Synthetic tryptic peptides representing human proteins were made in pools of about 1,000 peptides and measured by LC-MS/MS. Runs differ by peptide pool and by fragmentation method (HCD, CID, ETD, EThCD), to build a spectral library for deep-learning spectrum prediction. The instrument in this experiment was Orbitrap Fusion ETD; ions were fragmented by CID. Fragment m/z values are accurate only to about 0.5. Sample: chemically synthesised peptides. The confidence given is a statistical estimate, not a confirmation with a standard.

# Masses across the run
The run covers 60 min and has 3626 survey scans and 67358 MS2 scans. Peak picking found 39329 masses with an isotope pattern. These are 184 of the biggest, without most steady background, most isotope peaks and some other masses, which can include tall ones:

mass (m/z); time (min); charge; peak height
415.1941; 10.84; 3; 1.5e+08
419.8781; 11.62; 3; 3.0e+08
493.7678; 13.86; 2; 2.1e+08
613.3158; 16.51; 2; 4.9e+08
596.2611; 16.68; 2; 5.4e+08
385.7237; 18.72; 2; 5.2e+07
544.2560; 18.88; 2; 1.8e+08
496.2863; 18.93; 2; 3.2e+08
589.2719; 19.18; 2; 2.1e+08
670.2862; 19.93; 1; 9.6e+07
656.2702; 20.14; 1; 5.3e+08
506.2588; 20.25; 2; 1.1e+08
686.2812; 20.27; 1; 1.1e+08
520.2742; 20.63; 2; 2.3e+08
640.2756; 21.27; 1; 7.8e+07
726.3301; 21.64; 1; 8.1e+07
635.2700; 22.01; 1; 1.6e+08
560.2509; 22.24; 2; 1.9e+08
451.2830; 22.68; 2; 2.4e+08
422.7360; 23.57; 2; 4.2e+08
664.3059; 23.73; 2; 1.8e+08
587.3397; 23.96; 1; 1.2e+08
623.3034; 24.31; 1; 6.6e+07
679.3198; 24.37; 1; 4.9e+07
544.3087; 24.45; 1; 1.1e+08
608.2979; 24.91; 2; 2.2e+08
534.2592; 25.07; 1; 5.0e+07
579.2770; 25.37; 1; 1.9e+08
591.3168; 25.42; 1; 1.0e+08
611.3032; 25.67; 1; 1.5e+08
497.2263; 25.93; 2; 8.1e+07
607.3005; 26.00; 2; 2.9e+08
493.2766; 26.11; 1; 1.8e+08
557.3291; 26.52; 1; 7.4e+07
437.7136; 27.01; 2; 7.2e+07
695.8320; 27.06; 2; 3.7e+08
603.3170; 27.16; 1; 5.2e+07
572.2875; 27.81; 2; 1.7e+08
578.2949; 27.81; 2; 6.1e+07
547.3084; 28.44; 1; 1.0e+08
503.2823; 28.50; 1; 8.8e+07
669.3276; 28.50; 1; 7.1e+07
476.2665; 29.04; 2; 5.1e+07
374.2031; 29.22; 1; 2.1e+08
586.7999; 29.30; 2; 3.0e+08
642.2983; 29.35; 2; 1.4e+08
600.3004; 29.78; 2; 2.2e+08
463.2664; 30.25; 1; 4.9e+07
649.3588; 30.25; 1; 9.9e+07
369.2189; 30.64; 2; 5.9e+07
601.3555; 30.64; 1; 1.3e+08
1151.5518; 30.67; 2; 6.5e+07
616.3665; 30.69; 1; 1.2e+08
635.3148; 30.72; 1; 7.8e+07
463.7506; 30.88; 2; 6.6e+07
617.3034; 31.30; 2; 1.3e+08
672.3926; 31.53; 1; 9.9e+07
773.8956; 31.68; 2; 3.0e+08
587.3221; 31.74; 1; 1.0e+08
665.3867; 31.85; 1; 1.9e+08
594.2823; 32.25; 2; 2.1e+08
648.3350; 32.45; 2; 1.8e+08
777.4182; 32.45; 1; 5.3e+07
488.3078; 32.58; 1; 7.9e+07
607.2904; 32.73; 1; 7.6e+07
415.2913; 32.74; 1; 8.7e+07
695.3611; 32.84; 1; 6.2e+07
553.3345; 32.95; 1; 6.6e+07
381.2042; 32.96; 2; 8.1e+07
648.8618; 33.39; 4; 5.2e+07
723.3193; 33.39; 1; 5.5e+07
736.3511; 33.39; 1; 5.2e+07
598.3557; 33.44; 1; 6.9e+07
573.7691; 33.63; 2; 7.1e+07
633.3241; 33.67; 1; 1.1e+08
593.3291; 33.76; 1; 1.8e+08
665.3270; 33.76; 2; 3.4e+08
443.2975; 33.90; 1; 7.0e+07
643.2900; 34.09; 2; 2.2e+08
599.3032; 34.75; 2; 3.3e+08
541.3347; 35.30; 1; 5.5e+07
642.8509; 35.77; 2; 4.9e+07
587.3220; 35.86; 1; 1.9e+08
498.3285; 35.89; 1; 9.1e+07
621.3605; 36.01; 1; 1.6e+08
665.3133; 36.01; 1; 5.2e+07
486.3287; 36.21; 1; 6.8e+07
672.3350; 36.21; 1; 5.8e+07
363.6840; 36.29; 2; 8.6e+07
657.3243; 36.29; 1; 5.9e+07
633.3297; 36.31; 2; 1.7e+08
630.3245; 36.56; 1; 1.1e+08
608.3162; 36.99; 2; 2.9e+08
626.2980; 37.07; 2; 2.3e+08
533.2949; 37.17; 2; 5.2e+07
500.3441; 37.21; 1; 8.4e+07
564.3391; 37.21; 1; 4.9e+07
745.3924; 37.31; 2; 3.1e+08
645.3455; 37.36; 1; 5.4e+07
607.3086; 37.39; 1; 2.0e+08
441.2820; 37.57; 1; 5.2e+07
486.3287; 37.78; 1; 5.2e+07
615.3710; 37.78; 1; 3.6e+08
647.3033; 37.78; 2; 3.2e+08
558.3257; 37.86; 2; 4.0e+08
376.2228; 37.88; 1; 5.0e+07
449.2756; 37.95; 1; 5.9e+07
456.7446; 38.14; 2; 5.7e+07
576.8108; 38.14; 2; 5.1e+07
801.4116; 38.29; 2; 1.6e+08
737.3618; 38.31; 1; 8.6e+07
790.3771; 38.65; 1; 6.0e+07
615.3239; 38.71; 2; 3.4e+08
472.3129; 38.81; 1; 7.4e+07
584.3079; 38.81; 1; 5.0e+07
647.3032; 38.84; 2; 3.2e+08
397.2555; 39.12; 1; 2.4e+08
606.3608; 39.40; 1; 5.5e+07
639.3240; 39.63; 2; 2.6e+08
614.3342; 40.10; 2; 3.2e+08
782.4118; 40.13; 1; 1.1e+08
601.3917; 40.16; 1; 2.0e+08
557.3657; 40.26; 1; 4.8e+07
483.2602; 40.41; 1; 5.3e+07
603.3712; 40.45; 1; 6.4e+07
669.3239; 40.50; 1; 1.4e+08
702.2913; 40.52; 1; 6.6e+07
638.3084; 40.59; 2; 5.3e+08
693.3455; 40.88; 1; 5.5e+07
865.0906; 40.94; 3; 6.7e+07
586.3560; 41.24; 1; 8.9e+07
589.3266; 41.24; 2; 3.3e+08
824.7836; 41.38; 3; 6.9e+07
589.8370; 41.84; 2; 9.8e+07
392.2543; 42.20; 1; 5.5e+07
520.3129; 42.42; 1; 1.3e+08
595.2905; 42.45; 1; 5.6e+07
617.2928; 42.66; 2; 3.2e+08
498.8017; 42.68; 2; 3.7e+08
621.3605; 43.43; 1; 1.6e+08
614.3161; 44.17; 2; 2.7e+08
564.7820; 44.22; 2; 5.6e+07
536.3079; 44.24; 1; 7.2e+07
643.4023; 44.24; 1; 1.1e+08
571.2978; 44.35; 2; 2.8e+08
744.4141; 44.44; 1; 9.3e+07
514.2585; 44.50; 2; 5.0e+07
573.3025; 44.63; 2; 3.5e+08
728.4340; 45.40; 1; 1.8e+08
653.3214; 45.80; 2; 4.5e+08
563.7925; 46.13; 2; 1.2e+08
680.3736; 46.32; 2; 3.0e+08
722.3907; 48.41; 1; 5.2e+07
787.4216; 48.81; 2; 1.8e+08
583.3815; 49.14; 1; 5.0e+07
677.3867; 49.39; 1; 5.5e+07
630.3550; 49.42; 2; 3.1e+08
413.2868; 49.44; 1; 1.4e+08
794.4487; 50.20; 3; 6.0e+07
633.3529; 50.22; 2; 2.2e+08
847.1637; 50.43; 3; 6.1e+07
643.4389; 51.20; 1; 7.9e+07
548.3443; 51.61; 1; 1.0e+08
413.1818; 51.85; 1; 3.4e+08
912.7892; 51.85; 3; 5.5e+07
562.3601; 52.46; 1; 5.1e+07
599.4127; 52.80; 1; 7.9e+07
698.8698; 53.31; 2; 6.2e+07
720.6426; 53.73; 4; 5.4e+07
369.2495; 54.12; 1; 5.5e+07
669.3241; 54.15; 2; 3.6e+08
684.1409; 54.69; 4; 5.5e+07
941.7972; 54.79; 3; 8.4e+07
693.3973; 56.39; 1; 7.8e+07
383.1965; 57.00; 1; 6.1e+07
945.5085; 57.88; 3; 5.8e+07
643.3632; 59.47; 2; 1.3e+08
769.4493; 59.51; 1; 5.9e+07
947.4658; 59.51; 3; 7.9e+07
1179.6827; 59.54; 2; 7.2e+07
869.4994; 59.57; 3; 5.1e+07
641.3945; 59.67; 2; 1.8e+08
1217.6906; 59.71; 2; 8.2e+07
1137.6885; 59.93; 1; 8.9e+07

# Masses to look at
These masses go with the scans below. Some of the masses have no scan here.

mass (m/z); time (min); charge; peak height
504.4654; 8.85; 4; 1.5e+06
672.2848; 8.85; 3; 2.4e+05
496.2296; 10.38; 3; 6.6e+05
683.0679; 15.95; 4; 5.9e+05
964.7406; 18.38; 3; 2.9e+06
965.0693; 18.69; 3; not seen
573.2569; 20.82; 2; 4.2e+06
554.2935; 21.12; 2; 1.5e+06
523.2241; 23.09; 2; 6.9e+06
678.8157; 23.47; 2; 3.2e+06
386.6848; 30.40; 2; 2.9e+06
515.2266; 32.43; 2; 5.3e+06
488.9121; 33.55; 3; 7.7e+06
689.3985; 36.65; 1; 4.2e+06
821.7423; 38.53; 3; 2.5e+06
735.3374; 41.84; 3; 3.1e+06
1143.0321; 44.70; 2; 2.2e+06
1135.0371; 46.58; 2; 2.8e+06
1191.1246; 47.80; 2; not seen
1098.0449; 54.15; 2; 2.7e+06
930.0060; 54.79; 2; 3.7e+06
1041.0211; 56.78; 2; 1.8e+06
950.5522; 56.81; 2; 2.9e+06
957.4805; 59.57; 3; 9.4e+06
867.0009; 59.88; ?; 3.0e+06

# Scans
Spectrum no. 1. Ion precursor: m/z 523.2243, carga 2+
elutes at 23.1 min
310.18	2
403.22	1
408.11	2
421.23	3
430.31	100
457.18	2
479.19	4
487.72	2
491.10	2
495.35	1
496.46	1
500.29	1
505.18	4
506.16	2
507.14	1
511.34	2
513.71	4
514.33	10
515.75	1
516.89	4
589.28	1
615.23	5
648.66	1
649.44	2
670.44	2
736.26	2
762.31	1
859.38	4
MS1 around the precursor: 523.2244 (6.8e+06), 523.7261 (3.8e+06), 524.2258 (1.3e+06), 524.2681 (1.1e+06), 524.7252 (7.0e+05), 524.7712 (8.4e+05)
Peaks accounted for: 430.31 y(8)++ | 514.33 precursor-H2O++ | 615.23 y(6) | 859.38 y(8) | 421.23 y(8)-H2O++ | 457.18 y(4) | 736.26 b(7) | 310.18 y(3) | 589.28 b(6)
Candidate: ADPFSAM(+15.99)HPG
Confidence: near certain, 99%
Could also be: none

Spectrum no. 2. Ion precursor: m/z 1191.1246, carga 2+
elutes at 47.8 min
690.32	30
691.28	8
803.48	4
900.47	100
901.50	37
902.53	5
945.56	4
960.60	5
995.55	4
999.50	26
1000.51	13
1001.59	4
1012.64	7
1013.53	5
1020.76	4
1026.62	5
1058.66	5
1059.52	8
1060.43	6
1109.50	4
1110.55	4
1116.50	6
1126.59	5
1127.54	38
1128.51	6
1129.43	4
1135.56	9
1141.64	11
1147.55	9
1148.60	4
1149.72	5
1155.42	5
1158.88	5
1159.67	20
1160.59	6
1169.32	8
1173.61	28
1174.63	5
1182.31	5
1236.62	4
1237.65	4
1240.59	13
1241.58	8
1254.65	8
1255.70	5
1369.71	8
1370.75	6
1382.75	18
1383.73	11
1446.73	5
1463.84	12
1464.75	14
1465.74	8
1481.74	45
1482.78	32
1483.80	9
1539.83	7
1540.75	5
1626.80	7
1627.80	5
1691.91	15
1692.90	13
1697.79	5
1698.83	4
Peaks accounted for: 900.47 y(8) | 1481.74 b(15) | 1127.54 y(10) | 901.50 y(8) isotope | 1482.78 y(13) | 690.32 y(6) | 999.50 y(9) | 1382.75 b(14) | 1691.91 b(17) | 1464.75 b(15)-NH3 or y(13)-H2O | 1692.90 b(17) isotope | 1000.51 y(9) isotope | 1240.59 y(11) | 1463.84 b(15)-H2O | 1383.73 b(14) isotope | 1141.64 b(12) | 1483.80 y(13) isotope | 1369.71 y(12) | 691.28 y(6) isotope | 1254.65 b(13) | 1241.58 y(11) isotope | 1539.83 y(14) | 1626.80 y(15) | 1128.51 y(10) isotope | 1370.75 y(12) isotope | 1255.70 b(13) isotope | 1697.79 y(16) | 1627.80 y(15) isotope | 1540.75 y(14) isotope | 1109.50 y(10)-H2O | 1236.62 b(13)-H2O | 995.55 b(11)-NH3 | 1698.83 y(16) isotope | 803.48 y(7)
Candidate: NLLQSGAASGLELQVPLPSEDSR
Confidence: near certain, 99%
Could also be: none

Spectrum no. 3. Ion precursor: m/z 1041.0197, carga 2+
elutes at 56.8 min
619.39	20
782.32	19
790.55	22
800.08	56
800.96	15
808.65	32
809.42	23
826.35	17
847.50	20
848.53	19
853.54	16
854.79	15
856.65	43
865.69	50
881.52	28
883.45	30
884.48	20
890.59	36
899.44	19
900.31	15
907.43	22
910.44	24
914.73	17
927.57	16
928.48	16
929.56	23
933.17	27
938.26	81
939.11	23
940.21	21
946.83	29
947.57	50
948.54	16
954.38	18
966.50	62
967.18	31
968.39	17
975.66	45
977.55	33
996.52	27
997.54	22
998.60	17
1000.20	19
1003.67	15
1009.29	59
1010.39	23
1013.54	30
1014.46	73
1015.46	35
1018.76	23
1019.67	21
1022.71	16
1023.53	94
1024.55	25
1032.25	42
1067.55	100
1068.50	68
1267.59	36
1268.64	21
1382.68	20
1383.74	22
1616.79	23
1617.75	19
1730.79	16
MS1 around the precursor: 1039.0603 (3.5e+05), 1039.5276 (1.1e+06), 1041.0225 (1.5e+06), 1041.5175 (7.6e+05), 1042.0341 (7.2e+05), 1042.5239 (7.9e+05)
Peaks accounted for: 1067.55 b(11) | 1014.46 y(9) | 1068.50 b(11) isotope | 865.69 b(17)++ | 975.66 b(19)++ | 1032.25 precursor-H2O++ | 1267.59 b(13) | 1015.46 y(9) isotope | 883.45 b(9) | 996.52 y(9)-H2O or y(19)-H2O++ | 1616.79 b(16) | 1268.64 b(13) isotope | 1382.68 b(14) | 884.48 b(9) isotope | 1617.75 b(16) isotope | 954.38 b(10) | 927.57 y(8)
Candidate: ALGTAAHNM(+15.99)AISLDSFLYGL
Confidence: near certain, 99%
Could also be: none

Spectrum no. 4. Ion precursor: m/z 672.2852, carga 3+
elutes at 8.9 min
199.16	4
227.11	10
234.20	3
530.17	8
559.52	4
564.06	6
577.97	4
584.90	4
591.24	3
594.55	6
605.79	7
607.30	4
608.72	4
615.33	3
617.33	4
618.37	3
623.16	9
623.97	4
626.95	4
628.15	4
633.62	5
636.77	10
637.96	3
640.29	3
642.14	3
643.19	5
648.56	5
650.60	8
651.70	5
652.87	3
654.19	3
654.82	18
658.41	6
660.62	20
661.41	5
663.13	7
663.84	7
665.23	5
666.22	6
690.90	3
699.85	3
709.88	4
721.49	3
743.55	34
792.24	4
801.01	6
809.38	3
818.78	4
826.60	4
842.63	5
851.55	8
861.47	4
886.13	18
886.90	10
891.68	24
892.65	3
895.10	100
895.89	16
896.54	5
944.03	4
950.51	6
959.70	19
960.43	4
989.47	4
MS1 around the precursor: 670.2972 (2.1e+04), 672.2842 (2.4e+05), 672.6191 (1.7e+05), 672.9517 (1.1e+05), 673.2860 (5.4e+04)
Peaks accounted for: 895.10 y(16)++ | 743.55 y(13)++ | 891.68 b(16)++ | 959.70 y(17)++ | 886.13 y(16)-H2O++ | 227.11 b(2) | 623.16 y(5) | 530.17 b(5) | 851.55 y(15)++ | 801.01 y(14)++ | 617.33 b(6) | 989.47 y(8) | 623.97 y(5) isotope | 861.47 y(7) | 699.85 y(12)++ | 234.20 y(2)
Candidate: PESTDSGNTHQTHMEESK
Confidence: near certain, 99%
Could also be: none

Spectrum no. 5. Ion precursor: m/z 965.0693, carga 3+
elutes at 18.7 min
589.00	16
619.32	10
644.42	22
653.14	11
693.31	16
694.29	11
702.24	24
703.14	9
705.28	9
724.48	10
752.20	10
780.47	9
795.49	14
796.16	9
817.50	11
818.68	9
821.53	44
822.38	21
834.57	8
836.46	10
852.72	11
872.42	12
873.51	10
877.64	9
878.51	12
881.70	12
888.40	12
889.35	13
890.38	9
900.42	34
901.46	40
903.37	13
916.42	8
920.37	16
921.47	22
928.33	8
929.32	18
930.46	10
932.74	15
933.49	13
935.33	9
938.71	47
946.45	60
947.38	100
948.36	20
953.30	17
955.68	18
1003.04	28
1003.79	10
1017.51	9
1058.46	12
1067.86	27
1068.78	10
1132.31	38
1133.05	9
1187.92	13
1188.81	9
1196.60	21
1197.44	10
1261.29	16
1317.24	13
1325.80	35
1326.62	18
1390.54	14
Peaks accounted for: 938.71 y(17)++ | 1132.31 b(9) or y(20)++ | 1325.80 y(23)++ | 1067.86 y(19)++ | 702.24 y(12)++ | 589.00 y(10)++ | 1390.54 y(24)++ | 795.49 y(14)++ or b(14)++ | 881.70 y(16)++ | 888.40 b(7) | 752.20 y(13)++ | 1017.51 b(8) | 916.42 b(16)++ | 834.57 y(7)
Candidate: IEEEEEEEN(+0.98)GDSVVQNNNTSQM(+15.99)SHK
Confidence: likely, 65%
Could also be: none of these (long shot, 35%)

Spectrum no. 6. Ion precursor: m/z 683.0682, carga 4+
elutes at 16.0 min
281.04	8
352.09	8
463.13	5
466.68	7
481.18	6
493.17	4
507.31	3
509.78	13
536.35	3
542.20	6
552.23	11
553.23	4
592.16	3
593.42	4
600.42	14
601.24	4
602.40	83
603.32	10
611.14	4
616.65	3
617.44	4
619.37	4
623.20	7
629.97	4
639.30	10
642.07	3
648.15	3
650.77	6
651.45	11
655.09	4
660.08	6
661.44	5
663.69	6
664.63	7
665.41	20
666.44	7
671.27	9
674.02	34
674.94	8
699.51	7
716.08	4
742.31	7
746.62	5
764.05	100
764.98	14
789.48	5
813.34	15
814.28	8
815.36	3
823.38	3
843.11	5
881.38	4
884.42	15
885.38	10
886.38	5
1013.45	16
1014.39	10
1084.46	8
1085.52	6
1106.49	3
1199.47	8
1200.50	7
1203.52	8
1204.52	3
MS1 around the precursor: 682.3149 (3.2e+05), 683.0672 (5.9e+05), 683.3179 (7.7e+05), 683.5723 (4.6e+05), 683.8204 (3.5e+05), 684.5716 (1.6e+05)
Peaks accounted for: 600.42 y(11)++
Candidate: GAGGEGGASGAEGGGGAGGSEQLLGSGSREPR
Confidence: toss-up, 60%
Could also be: none of these (toss-up, 40%)

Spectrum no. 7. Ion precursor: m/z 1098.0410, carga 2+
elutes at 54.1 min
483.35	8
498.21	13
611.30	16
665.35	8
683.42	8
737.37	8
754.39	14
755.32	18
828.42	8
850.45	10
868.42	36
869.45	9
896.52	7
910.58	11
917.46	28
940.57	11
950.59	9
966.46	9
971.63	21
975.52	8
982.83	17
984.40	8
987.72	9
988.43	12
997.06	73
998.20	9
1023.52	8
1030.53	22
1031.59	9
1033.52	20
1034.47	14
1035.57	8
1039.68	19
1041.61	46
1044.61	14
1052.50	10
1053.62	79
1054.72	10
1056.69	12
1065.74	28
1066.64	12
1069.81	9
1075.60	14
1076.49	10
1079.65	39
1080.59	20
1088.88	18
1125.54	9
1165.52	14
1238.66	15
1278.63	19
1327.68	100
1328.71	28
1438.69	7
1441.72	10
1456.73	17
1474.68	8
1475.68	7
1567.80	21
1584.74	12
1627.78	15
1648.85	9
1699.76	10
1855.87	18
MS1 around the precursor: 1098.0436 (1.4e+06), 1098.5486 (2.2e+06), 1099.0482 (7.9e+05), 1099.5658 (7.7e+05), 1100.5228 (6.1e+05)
Peaks accounted for: 1327.68 y(12) | 1053.62 b(19)++ | 997.06 b(18)++ | 1041.61 y(19)++ | 868.42 b(8) | 917.46 y(8) | 1328.71 y(12) isotope | 1030.53 y(9) | 1567.80 y(14)-NH3 | 1278.63 b(12) | 1855.87 b(17) | 1088.88 precursor-H2O++ | 1456.73 y(13) | 611.30 b(6) | 1627.78 b(15) | 1165.52 b(11) | 754.39 y(7) | 1584.74 y(14) | 1441.72 b(13) | 850.45 b(8)-H2O or y(15)++ | 1699.76 y(15) | 1052.50 b(10) | 1125.54 y(10)-H2O | 869.45 b(8) isotope | 1031.59 y(9) isotope | 737.37 y(7)-NH3 | 683.42 y(6) | 665.35 y(6)-H2O | 1438.69 y(13)-H2O
Candidate: IPGDLDQEPSLLYADLDHLA
Confidence: very likely, 90%
Could also be: none

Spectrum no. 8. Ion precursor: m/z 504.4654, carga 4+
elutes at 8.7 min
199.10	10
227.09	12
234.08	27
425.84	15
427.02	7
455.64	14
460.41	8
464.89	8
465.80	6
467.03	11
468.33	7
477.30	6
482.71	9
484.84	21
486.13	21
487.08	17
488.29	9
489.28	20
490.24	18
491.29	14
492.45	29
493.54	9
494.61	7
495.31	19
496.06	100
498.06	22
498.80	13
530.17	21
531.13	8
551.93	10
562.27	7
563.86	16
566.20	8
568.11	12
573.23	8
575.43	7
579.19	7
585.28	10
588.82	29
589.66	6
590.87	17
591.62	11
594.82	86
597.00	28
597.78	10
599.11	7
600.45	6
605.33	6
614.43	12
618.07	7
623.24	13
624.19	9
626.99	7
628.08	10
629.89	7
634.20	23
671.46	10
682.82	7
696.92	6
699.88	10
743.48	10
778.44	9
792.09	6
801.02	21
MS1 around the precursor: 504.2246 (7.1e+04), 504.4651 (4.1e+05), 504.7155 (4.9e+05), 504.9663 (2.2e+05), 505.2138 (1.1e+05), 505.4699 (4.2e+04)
Same neutral mass as scan 4, in a different charge state and at about the same time. Shared peaks include scan 4's b(2), b(5), y(2), y(5), y(12)++, y(13)++ and y(14)++.
Peaks accounted for: 496.06 y(13)+++ | 594.82 b(16)+++ | 234.08 y(2) | 801.02 y(14)++ | 530.17 b(5) | 495.31 y(8)++ | 563.86 y(9)++ | 623.24 y(5) | 227.09 b(2) | 614.43 y(10)++ | 699.88 y(12)++ | 199.10 a(2) | 743.48 y(13)++ | 671.46 y(11)++ | 531.13 b(5) isotope | 599.11 b(6)-H2O | 696.92 b(13)++
Candidate: PESTDSGNTHQTHMEESK
Confidence: near certain, 99%
Could also be: none

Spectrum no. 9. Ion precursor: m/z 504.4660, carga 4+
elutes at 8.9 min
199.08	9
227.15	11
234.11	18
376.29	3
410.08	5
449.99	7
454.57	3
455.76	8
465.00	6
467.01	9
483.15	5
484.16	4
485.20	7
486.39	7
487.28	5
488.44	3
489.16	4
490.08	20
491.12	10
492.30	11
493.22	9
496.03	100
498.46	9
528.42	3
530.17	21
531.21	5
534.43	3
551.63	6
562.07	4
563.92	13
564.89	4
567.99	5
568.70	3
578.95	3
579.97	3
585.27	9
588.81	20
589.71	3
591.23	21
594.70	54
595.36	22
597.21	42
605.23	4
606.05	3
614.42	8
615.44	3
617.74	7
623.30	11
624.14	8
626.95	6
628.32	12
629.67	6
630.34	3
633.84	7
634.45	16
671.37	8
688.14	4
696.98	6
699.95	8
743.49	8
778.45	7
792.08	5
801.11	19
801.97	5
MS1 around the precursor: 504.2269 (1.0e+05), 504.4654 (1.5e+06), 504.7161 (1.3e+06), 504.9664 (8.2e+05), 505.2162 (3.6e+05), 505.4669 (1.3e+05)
The same neutral mass as scan 4, in a different charge state and at about the same time. Recurring here: scan 4's b(2), b(5), y(2), y(5), y(12)++, y(13)++ and y(14)++.
Peaks accounted for: 496.03 y(13)+++ | 594.70 b(16)+++ | 597.21 y(16)+++ | 530.17 b(5) | 801.11 y(14)++ | 234.11 y(2) | 563.92 y(9)++ | 628.32 b(12)++ | 623.30 y(5) | 492.30 y(4) | 227.15 b(2) | 467.01 y(12)+++ | 743.49 y(13)++ | 614.42 y(10)++ | 699.95 y(12)++ | 671.37 y(11)++ | 696.98 b(13)++ | 531.21 b(5) isotope
Candidate: PESTDSGNTHQTHMEESK
Confidence: near certain, 99%
Could also be: none

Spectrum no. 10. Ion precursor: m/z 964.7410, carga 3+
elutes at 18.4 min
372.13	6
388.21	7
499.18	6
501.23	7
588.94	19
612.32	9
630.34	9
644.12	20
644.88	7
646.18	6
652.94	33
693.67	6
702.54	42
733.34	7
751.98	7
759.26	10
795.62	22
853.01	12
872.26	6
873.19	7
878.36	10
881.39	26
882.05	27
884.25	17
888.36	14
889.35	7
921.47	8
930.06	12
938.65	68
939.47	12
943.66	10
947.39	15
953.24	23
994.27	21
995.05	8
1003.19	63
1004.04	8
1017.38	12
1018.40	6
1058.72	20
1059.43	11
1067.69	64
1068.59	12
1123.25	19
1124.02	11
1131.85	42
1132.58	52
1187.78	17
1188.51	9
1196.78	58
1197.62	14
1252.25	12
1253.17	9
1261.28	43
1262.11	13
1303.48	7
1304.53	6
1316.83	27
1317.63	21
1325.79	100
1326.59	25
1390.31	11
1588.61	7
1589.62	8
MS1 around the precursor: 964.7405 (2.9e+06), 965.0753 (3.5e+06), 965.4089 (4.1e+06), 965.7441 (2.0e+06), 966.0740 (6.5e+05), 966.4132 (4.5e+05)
Peaks accounted for: 1325.79 y(23)++ | 938.65 y(17)++ | 1067.69 y(19)++ | 1003.19 y(18)++ | 1196.78 y(21)++ | 1261.28 y(22)++ | 702.54 y(12)++ | 1131.85 y(20)++ | 652.94 y(11)++ | 881.39 y(16)++ | 795.62 y(14)++ | 588.94 y(10)++ | 884.25 y(23)+++ | 888.36 b(7) | 1017.38 b(8) | 853.01 y(15)++ | 1390.31 y(24)++ | 759.26 b(6) | 612.32 b(5)-H2O | 1188.51 b(10) | 630.34 b(5) | 1589.62 y(14) | 1588.61 b(14) | 751.98 y(13)++ | 1303.48 b(11) | 733.34 y(6) | 889.35 b(7) isotope | 646.18 y(5) | 372.13 b(3) | 1018.40 b(8) isotope | 872.26 y(16)-H2O++
Candidate: IEEEEEEENGDSVVQNNNTSQM(+15.99)SHK
Confidence: near certain, 99%
Could also be: none

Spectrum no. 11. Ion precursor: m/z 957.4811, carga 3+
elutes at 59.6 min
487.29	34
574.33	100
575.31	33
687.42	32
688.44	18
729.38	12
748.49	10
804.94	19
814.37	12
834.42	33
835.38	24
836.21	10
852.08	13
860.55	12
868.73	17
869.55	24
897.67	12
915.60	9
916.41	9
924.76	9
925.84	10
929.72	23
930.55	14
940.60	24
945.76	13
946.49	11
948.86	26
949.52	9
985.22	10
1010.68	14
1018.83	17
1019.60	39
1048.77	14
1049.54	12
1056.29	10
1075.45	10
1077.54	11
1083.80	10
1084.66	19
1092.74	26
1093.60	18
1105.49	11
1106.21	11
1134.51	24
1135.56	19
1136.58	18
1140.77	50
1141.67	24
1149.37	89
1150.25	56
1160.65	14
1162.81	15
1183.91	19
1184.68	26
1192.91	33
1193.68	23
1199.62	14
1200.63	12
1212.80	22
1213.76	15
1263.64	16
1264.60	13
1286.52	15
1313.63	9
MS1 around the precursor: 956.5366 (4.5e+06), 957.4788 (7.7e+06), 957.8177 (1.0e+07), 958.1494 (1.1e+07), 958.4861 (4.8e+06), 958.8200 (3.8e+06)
Peaks accounted for: 574.33 y(5) | 1149.37 b(20)++ | 487.29 y(4) | 1192.91 b(21)++ | 834.42 y(7) | 575.31 y(5) isotope | 687.42 y(6) | 1092.74 b(19)++ | 1134.51 y(10) | 1212.80 y(21)++ | 1135.56 y(10) isotope | 688.44 y(6) isotope | 1263.64 y(11) | 1048.77 y(18)++ | 1264.60 y(11) isotope | 897.67 b(16)++ | 1077.54 y(9) | 946.49 y(8)-NH3
Candidate: ADIM(+15.99)TNLQDIIHLLEGNEFISPQSR
Confidence: near certain, 99%
Could also be: none

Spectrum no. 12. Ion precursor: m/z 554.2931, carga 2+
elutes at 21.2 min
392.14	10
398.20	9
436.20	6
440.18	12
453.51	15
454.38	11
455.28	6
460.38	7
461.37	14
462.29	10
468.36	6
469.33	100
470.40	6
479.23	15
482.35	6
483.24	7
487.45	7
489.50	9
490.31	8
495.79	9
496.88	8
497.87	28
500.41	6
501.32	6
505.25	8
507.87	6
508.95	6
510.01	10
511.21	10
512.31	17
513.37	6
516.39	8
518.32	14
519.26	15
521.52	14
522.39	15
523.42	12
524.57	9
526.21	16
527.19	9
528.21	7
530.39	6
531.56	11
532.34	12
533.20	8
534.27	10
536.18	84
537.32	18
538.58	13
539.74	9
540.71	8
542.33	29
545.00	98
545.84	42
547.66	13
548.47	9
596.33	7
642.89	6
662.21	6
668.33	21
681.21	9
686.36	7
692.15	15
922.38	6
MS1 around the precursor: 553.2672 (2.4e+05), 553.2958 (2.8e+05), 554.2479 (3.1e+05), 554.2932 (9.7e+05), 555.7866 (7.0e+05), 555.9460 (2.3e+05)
Peaks accounted for: 469.33 y(11)++ | 545.00 precursor-H2O++ | 497.87 y(12)++ | 668.33 y(8) | 512.31 y(6) | 479.23 b(6)-H2O | 440.18 b(5) | 398.20 y(4) | 596.33 b(7) | 513.37 y(6) isotope
Candidate: LGPGDGVGGPPGK
Confidence: near certain, 99%
Could also be: none

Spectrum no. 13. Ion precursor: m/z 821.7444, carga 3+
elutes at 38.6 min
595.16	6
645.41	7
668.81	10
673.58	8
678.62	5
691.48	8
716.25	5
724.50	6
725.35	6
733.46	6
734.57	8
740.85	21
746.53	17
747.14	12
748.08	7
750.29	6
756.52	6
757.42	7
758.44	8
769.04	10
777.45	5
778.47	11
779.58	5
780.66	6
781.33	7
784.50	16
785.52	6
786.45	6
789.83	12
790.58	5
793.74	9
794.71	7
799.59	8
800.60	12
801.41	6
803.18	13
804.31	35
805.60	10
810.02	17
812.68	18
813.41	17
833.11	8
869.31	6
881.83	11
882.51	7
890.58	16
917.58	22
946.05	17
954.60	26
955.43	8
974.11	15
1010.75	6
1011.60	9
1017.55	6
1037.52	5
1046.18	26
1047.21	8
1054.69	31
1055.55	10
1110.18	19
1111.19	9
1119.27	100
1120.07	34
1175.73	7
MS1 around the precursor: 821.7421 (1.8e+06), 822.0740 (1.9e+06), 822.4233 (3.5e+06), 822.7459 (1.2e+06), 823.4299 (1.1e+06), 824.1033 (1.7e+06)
Peaks accounted for: 1119.27 y(21)++ | 804.31 y(15)++ | 1054.69 y(20)++ | 954.60 y(18)++ or b(19)-H2O++ | 746.53 y(21)+++ | 890.58 y(17)++ | 769.04 y(14)++ | 668.81 y(12)++ | 799.59 b(7) | 833.11 y(16)++ | 1175.73 y(22)++ | 733.46 y(13)++
Candidate: ILESLQDGAAESPYSHLGGIDYK
Confidence: very likely, 90%
Could also be: none

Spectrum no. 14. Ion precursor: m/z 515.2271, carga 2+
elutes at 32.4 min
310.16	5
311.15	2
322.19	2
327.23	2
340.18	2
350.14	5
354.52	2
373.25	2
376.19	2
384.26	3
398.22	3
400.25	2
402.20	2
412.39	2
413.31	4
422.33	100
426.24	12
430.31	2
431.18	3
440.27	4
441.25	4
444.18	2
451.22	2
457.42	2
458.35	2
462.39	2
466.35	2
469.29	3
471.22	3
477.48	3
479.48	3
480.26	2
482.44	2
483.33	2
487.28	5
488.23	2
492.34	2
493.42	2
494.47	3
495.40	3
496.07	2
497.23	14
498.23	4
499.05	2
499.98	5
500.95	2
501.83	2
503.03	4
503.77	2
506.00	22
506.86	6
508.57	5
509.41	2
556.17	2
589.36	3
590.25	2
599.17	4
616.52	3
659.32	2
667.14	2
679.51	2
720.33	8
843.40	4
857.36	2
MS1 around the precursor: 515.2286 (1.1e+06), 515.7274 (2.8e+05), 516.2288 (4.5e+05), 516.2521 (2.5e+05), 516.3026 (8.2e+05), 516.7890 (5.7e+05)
Relative to scan 1, this peptide measures about 15.99 Da lighter. Shared peaks include that scan's b(6) and y(3). Moved by the same mass, divided by the ion's charge: scan 1's b(7) to 720.33, y(4) to 441.25, y(8) to 843.40, y(8)++ to 422.33.
Peaks accounted for: 422.33 y(8)++ | 506.00 precursor-H2O++ | 720.33 b(7) | 310.16 y(3) | 843.40 y(8) | 441.25 y(4) | 589.36 b(6) | 431.18 b(4) | 857.36 b(8)
Candidate: ADPFSAMHPG
Confidence: near certain, 99%
Could also be: none

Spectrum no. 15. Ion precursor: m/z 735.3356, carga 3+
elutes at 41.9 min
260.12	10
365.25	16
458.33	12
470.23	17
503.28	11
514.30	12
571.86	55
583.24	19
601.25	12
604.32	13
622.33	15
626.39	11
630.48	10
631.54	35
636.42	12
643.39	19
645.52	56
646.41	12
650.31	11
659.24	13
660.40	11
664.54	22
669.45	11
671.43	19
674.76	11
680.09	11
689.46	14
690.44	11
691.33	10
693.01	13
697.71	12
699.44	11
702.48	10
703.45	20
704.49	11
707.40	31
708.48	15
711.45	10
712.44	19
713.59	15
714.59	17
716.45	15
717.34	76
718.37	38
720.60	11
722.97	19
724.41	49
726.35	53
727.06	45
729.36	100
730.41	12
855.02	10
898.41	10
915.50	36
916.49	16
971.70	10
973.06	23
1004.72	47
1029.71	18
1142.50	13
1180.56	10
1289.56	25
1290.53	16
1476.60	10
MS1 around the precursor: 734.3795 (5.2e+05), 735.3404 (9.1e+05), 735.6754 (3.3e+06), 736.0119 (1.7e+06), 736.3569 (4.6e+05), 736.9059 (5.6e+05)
Peaks accounted for: 729.36 y(6) | 645.52 b(11)++ | 571.86 b(10)++ | 1004.72 y(16)++ | 915.50 y(7) | 1289.56 b(11) | 973.06 b(16)++ | 712.44 y(6)-NH3 | 1029.71 b(17)++ | 1290.53 b(11) isotope | 916.49 y(7) isotope | 365.25 y(6)++ | 689.46 y(11)++ | 1142.50 b(10) | 636.42 b(11)-H2O++ | 514.30 b(9)++ | 730.41 y(6) isotope | 458.33 y(7)++ | 503.28 y(4) | 711.45 y(6)-H2O | 260.12 y(2) | 898.41 b(8)
Candidate: PVVC(+57.02)SHFAEDFWPEQDIK
Confidence: very likely, 90%
Could also be: none

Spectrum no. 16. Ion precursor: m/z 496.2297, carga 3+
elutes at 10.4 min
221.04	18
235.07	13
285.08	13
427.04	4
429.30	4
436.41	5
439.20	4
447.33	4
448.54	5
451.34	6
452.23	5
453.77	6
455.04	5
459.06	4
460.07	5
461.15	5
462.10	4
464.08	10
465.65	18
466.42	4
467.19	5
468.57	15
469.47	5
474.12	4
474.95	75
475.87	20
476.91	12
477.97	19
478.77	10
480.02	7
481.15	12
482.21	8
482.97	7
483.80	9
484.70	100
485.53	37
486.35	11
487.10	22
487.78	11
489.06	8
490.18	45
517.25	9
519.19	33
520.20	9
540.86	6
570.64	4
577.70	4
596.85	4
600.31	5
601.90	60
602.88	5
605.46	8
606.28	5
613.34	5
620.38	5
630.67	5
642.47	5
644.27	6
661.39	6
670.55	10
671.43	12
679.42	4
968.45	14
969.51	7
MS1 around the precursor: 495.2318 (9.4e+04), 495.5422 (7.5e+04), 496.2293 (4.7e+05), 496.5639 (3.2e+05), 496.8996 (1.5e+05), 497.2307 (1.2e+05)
Peaks accounted for: 484.70 y(9)++ | 601.90 y(11)++ | 490.18 precursor-H2O+++ | 519.19 b(4) | 968.45 y(9) | 285.08 b(2) | 670.55 y(12)++ | 517.25 y(5) | 520.20 b(4) isotope | 969.51 y(9) isotope | 436.41 y(8)++ | 613.34 b(11)++ | 577.70 b(10)++
Candidate: M(+15.99)HPHPPQEPSADK
Confidence: near certain, 99%
Could also be: none

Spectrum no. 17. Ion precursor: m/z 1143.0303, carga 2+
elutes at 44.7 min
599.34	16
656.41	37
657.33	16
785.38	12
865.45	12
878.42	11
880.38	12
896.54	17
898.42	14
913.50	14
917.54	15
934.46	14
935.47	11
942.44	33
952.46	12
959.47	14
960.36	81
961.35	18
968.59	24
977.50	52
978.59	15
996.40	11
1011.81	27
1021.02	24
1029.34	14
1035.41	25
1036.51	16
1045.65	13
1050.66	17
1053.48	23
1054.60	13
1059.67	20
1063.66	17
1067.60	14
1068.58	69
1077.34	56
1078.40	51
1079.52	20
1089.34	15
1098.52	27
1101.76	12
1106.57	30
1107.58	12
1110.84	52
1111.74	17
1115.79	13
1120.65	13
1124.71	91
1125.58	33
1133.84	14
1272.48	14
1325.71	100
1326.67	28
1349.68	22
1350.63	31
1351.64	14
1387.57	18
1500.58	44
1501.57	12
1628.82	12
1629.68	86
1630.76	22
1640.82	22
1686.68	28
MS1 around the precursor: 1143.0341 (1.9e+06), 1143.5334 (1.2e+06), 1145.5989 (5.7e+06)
Peaks accounted for: 1325.71 y(13) | 1629.68 b(15) | 960.36 b(9) | 977.50 b(19)++ | 1500.58 b(14) | 656.41 y(7) | 942.44 b(9)-H2O | 1326.67 y(13) isotope | 1686.68 b(16) | 1630.76 b(15) isotope | 961.35 b(9) isotope | 1387.57 b(13) | 599.34 y(6) | 898.42 y(9) | 1029.34 a(10) | 1272.48 b(12) | 785.38 y(8) | 1628.82 y(16) | 1501.57 b(14) isotope
Candidate: GHM(+15.99)DLSSSEPSQDIEGPGLSIL
Confidence: very likely, 90%
Could also be: none

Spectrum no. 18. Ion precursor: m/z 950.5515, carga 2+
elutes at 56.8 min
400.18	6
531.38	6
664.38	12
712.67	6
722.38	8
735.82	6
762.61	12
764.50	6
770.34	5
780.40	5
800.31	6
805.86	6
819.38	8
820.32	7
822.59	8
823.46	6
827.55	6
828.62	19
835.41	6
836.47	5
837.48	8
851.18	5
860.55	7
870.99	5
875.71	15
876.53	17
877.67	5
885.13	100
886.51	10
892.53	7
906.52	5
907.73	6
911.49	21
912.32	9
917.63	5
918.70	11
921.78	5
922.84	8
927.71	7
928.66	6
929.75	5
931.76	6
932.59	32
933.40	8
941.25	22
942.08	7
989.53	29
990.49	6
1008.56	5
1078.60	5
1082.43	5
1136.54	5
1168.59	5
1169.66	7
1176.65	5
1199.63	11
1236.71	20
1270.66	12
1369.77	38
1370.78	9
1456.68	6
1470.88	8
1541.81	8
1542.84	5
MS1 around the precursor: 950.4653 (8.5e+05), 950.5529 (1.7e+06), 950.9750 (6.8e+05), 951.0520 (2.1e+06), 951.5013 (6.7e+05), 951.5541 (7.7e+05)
Peaks accounted for: 885.13 b(17)++ | 1369.77 b(13) | 989.53 b(9) | 911.49 y(9) | 1236.71 y(12) | 828.62 b(16)++ | 876.53 b(8) | 762.61 b(15)-H2O++ | 1270.66 b(12) | 664.38 b(6) | 1199.63 b(11) | 912.32 y(9) isotope | 1370.78 b(13) isotope | 1541.81 b(15) | 1470.88 b(14) | 531.38 y(5) | 990.49 b(9) isotope | 877.67 b(8) isotope | 1542.84 b(15) isotope
Candidate: VLNHLSPDLPLAVTANLI
Confidence: near certain, 99%
Could also be: none

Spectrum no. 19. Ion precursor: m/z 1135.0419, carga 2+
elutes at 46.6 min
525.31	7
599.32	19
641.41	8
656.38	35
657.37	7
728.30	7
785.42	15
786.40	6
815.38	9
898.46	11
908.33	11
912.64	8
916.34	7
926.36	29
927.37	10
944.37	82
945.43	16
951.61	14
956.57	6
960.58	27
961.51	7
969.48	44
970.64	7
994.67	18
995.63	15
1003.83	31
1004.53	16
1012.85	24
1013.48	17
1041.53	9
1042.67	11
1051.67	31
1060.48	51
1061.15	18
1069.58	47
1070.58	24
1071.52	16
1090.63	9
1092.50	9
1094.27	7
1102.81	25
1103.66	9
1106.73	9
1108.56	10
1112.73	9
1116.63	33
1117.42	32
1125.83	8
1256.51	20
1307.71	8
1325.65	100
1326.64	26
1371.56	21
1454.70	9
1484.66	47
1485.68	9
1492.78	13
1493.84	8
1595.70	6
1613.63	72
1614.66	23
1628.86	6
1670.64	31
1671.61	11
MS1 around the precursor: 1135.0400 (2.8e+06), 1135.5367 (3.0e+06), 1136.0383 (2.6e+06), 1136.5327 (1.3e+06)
Compared with scan 17, this peptide measures about 15.98 Da lighter. The peaks in common include that scan's y(6), y(7), y(8), y(9), y(13) and y(16). Moved by the same mass: that scan's b(9) to 944.37, b(12) to 1256.51, b(13) to 1371.56, b(14) to 1484.66, b(15) to 1613.63.
Peaks accounted for: 1325.65 y(13) | 944.37 b(9) | 1613.63 b(15) | 1484.66 b(14) | 1069.58 b(21)++ | 969.48 b(19)++ | 656.38 y(7) | 1670.64 b(16) | 926.36 b(9)-H2O | 1326.64 y(13) isotope | 1614.66 b(15) isotope | 1371.56 b(13) | 1256.51 b(12) | 599.32 y(6) | 1013.48 y(10) or a(10) | 945.43 b(9) isotope | 785.42 y(8) | 1671.61 b(16) isotope | 898.46 y(9) | 927.37 b(9)-H2O isotope | 1485.68 b(14) isotope | 1041.53 b(10) | 1106.73 y(21)++ | 1454.70 y(14) | 815.38 b(8) | 1307.71 y(13)-H2O | 1125.83 precursor-H2O++ | 728.30 b(7) | 916.34 a(9) | 657.37 y(7) isotope | 1628.86 y(16) | 1595.70 b(15)-H2O | 786.40 y(8) isotope
Candidate: GHMDLSSSEPSQDIEGPGLSIL
Confidence: near certain, 99%
Could also be: none

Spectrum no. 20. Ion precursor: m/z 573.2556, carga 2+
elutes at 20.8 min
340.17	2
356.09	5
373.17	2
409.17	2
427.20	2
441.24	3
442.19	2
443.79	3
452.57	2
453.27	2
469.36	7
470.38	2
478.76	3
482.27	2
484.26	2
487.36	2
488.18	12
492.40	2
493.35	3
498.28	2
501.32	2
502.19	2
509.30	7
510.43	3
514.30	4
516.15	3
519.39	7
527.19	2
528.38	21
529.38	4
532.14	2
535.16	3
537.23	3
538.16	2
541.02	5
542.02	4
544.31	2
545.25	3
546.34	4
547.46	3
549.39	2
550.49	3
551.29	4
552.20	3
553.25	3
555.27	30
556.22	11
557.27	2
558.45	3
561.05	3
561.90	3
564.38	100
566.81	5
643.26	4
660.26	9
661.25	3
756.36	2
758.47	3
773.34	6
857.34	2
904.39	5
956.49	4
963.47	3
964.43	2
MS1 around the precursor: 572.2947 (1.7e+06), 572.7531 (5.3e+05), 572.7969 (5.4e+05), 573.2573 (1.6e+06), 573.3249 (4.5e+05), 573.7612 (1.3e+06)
Peaks accounted for: 564.38 precursor-H2O++ | 528.38 y(4)-H2O | 660.26 y(5) | 469.36 b(4)-NH3 | 773.34 y(6) | 904.39 y(7) | 356.09 b(3)-NH3 | 546.34 y(4) | 643.26 y(5)-NH3 | 529.38 y(4)-H2O isotope | 963.47 b(8)-NH3 | 661.25 y(5) isotope | 373.17 b(3) | 470.38 b(4)-NH3 isotope | 409.17 y(3) | 964.43 b(8)-NH3 isotope
Candidate: QLMINHENM(+15.99)
Confidence: near certain, 99%
Could also be: none

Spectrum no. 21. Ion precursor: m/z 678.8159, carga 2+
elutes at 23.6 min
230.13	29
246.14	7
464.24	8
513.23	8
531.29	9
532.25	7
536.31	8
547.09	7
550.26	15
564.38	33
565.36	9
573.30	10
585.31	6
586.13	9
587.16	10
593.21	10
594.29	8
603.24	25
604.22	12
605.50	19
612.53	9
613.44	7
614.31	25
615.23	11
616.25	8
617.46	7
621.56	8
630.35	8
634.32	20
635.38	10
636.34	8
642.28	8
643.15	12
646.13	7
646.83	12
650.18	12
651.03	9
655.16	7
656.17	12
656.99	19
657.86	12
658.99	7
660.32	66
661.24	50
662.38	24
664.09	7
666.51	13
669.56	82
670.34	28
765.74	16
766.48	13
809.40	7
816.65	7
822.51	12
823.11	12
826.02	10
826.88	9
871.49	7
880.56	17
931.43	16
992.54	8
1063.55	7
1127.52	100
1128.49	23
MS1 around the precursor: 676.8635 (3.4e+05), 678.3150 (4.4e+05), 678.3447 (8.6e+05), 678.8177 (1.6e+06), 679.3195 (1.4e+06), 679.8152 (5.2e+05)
Peaks accounted for: 1127.52 b(10) | 669.56 precursor-H2O++ | 564.38 b(5) | 230.13 y(2) | 603.24 b(6)-H2O | 1128.49 b(10) isotope | 931.43 b(8) | 766.48 b(7)-H2O | 604.22 b(6)-H2O isotope | 573.30 y(5) | 565.36 b(5) isotope | 992.54 y(9)-NH3 | 536.31 a(5) | 621.56 b(6)
Candidate: LPHSEGYM(+15.99)PVPN
Confidence: near certain, 99%
Could also be: none

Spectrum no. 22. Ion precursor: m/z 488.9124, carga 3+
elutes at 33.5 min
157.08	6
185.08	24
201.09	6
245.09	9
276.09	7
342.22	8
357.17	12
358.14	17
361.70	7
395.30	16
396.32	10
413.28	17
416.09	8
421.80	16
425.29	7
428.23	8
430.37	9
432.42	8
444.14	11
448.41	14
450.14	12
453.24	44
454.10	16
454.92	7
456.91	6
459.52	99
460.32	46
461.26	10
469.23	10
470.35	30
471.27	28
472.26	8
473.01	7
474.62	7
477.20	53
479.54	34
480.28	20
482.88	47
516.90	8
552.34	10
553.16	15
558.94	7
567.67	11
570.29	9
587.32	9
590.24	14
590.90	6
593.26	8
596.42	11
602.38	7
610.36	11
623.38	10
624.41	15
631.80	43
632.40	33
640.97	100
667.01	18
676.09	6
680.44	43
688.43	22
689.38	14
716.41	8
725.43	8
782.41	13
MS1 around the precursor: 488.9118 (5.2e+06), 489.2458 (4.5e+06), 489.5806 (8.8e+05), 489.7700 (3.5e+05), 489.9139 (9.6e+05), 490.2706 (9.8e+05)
Peaks accounted for: 640.97 y(12)++ | 459.52 b(13)+++ | 482.88 precursor-H2O+++ | 185.08 b(2) | 688.43 b(13)++ | 624.41 b(12)++ | 590.24 y(11)++ | 448.41 y(9)++ | 782.41 y(8) | 610.36 y(6) | 567.67 b(11)++ | 552.34 b(5)-H2O | 570.29 b(5) | 516.90 y(10)++ | 342.22 b(6)++ | 593.26 y(6)-NH3 | 428.23 b(8)++ | 725.43 y(7) | 361.70 b(7)-H2O++ | 558.94 b(11)-H2O++ | 201.09 y(2)-NH3 | 157.08 a(2)
Candidate: SPTFHLGDAAHLQA
Confidence: near certain, 99%
Could also be: none

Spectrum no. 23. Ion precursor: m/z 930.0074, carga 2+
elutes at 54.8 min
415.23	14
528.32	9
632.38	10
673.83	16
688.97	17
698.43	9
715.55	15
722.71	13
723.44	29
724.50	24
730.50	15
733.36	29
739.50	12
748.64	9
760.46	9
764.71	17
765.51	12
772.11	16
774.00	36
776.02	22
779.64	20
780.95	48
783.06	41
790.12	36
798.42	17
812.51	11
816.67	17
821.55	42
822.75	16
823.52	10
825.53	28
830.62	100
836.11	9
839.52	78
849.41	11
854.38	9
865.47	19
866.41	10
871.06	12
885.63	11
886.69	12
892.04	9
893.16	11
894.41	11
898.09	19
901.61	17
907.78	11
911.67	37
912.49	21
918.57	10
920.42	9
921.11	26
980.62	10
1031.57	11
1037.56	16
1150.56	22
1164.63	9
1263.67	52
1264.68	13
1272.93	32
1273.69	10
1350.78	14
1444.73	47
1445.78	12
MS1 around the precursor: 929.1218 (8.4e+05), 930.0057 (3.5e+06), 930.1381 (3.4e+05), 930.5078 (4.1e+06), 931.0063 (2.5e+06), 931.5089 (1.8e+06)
Peaks accounted for: 839.52 b(16)++ | 1263.67 b(12) | 1444.73 y(13) | 790.12 b(15)++ | 921.11 precursor-H2O++ | 1150.56 b(11) | 779.64 y(14)++ | 1037.56 b(10) | 730.50 b(7) | 415.23 b(4) | 1350.78 b(13) | 1264.68 b(12) isotope | 1445.78 y(13) isotope | 849.41 b(8)-H2O | 980.62 b(9)
Candidate: ITSLPAM(+15.99)HLGLLSDLVY
Confidence: near certain, 99%
Could also be: none

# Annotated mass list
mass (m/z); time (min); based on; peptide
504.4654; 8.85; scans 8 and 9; PESTDSGNTHQTHMEESK
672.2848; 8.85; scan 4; PESTDSGNTHQTHMEESK
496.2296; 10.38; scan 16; M(+15.99)HPHPPQEPSADK
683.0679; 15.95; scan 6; GAGGEGGASGAEGGGGAGGSEQLLGSGSREPR (uncertain)
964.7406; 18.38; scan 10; IEEEEEEENGDSVVQNNNTSQM(+15.99)SHK
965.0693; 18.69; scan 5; IEEEEEEEN(+0.98)GDSVVQNNNTSQM(+15.99)SHK (uncertain)
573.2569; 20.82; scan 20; QLMINHENM(+15.99)
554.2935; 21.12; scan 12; LGPGDGVGGPPGK
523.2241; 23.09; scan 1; ADPFSAM(+15.99)HPG
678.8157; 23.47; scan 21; LPHSEGYM(+15.99)PVPN
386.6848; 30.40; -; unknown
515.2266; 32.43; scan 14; ADPFSAMHPG
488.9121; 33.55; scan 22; SPTFHLGDAAHLQA
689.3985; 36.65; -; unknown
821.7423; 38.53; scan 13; ILESLQDGAAESPYSHLGGIDYK
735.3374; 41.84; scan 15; PVVC(+57.02)SHFAEDFWPEQDIK
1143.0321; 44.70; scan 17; GHM(+15.99)DLSSSEPSQDIEGPGLSIL
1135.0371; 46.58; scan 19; GHMDLSSSEPSQDIEGPGLSIL
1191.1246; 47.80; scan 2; NLLQSGAASGLELQVPLPSEDSR
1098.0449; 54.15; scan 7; IPGDLDQEPSLLYADLDHLA
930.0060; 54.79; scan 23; ITSLPAM(+15.99)HLGLLSDLVY
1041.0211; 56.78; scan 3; ALGTAAHNM(+15.99)AISLDSFLYGL
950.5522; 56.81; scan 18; VLNHLSPDLPLAVTANLI
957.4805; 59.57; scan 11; ADIM(+15.99)TNLQDIIHLLEGNEFISPQSR
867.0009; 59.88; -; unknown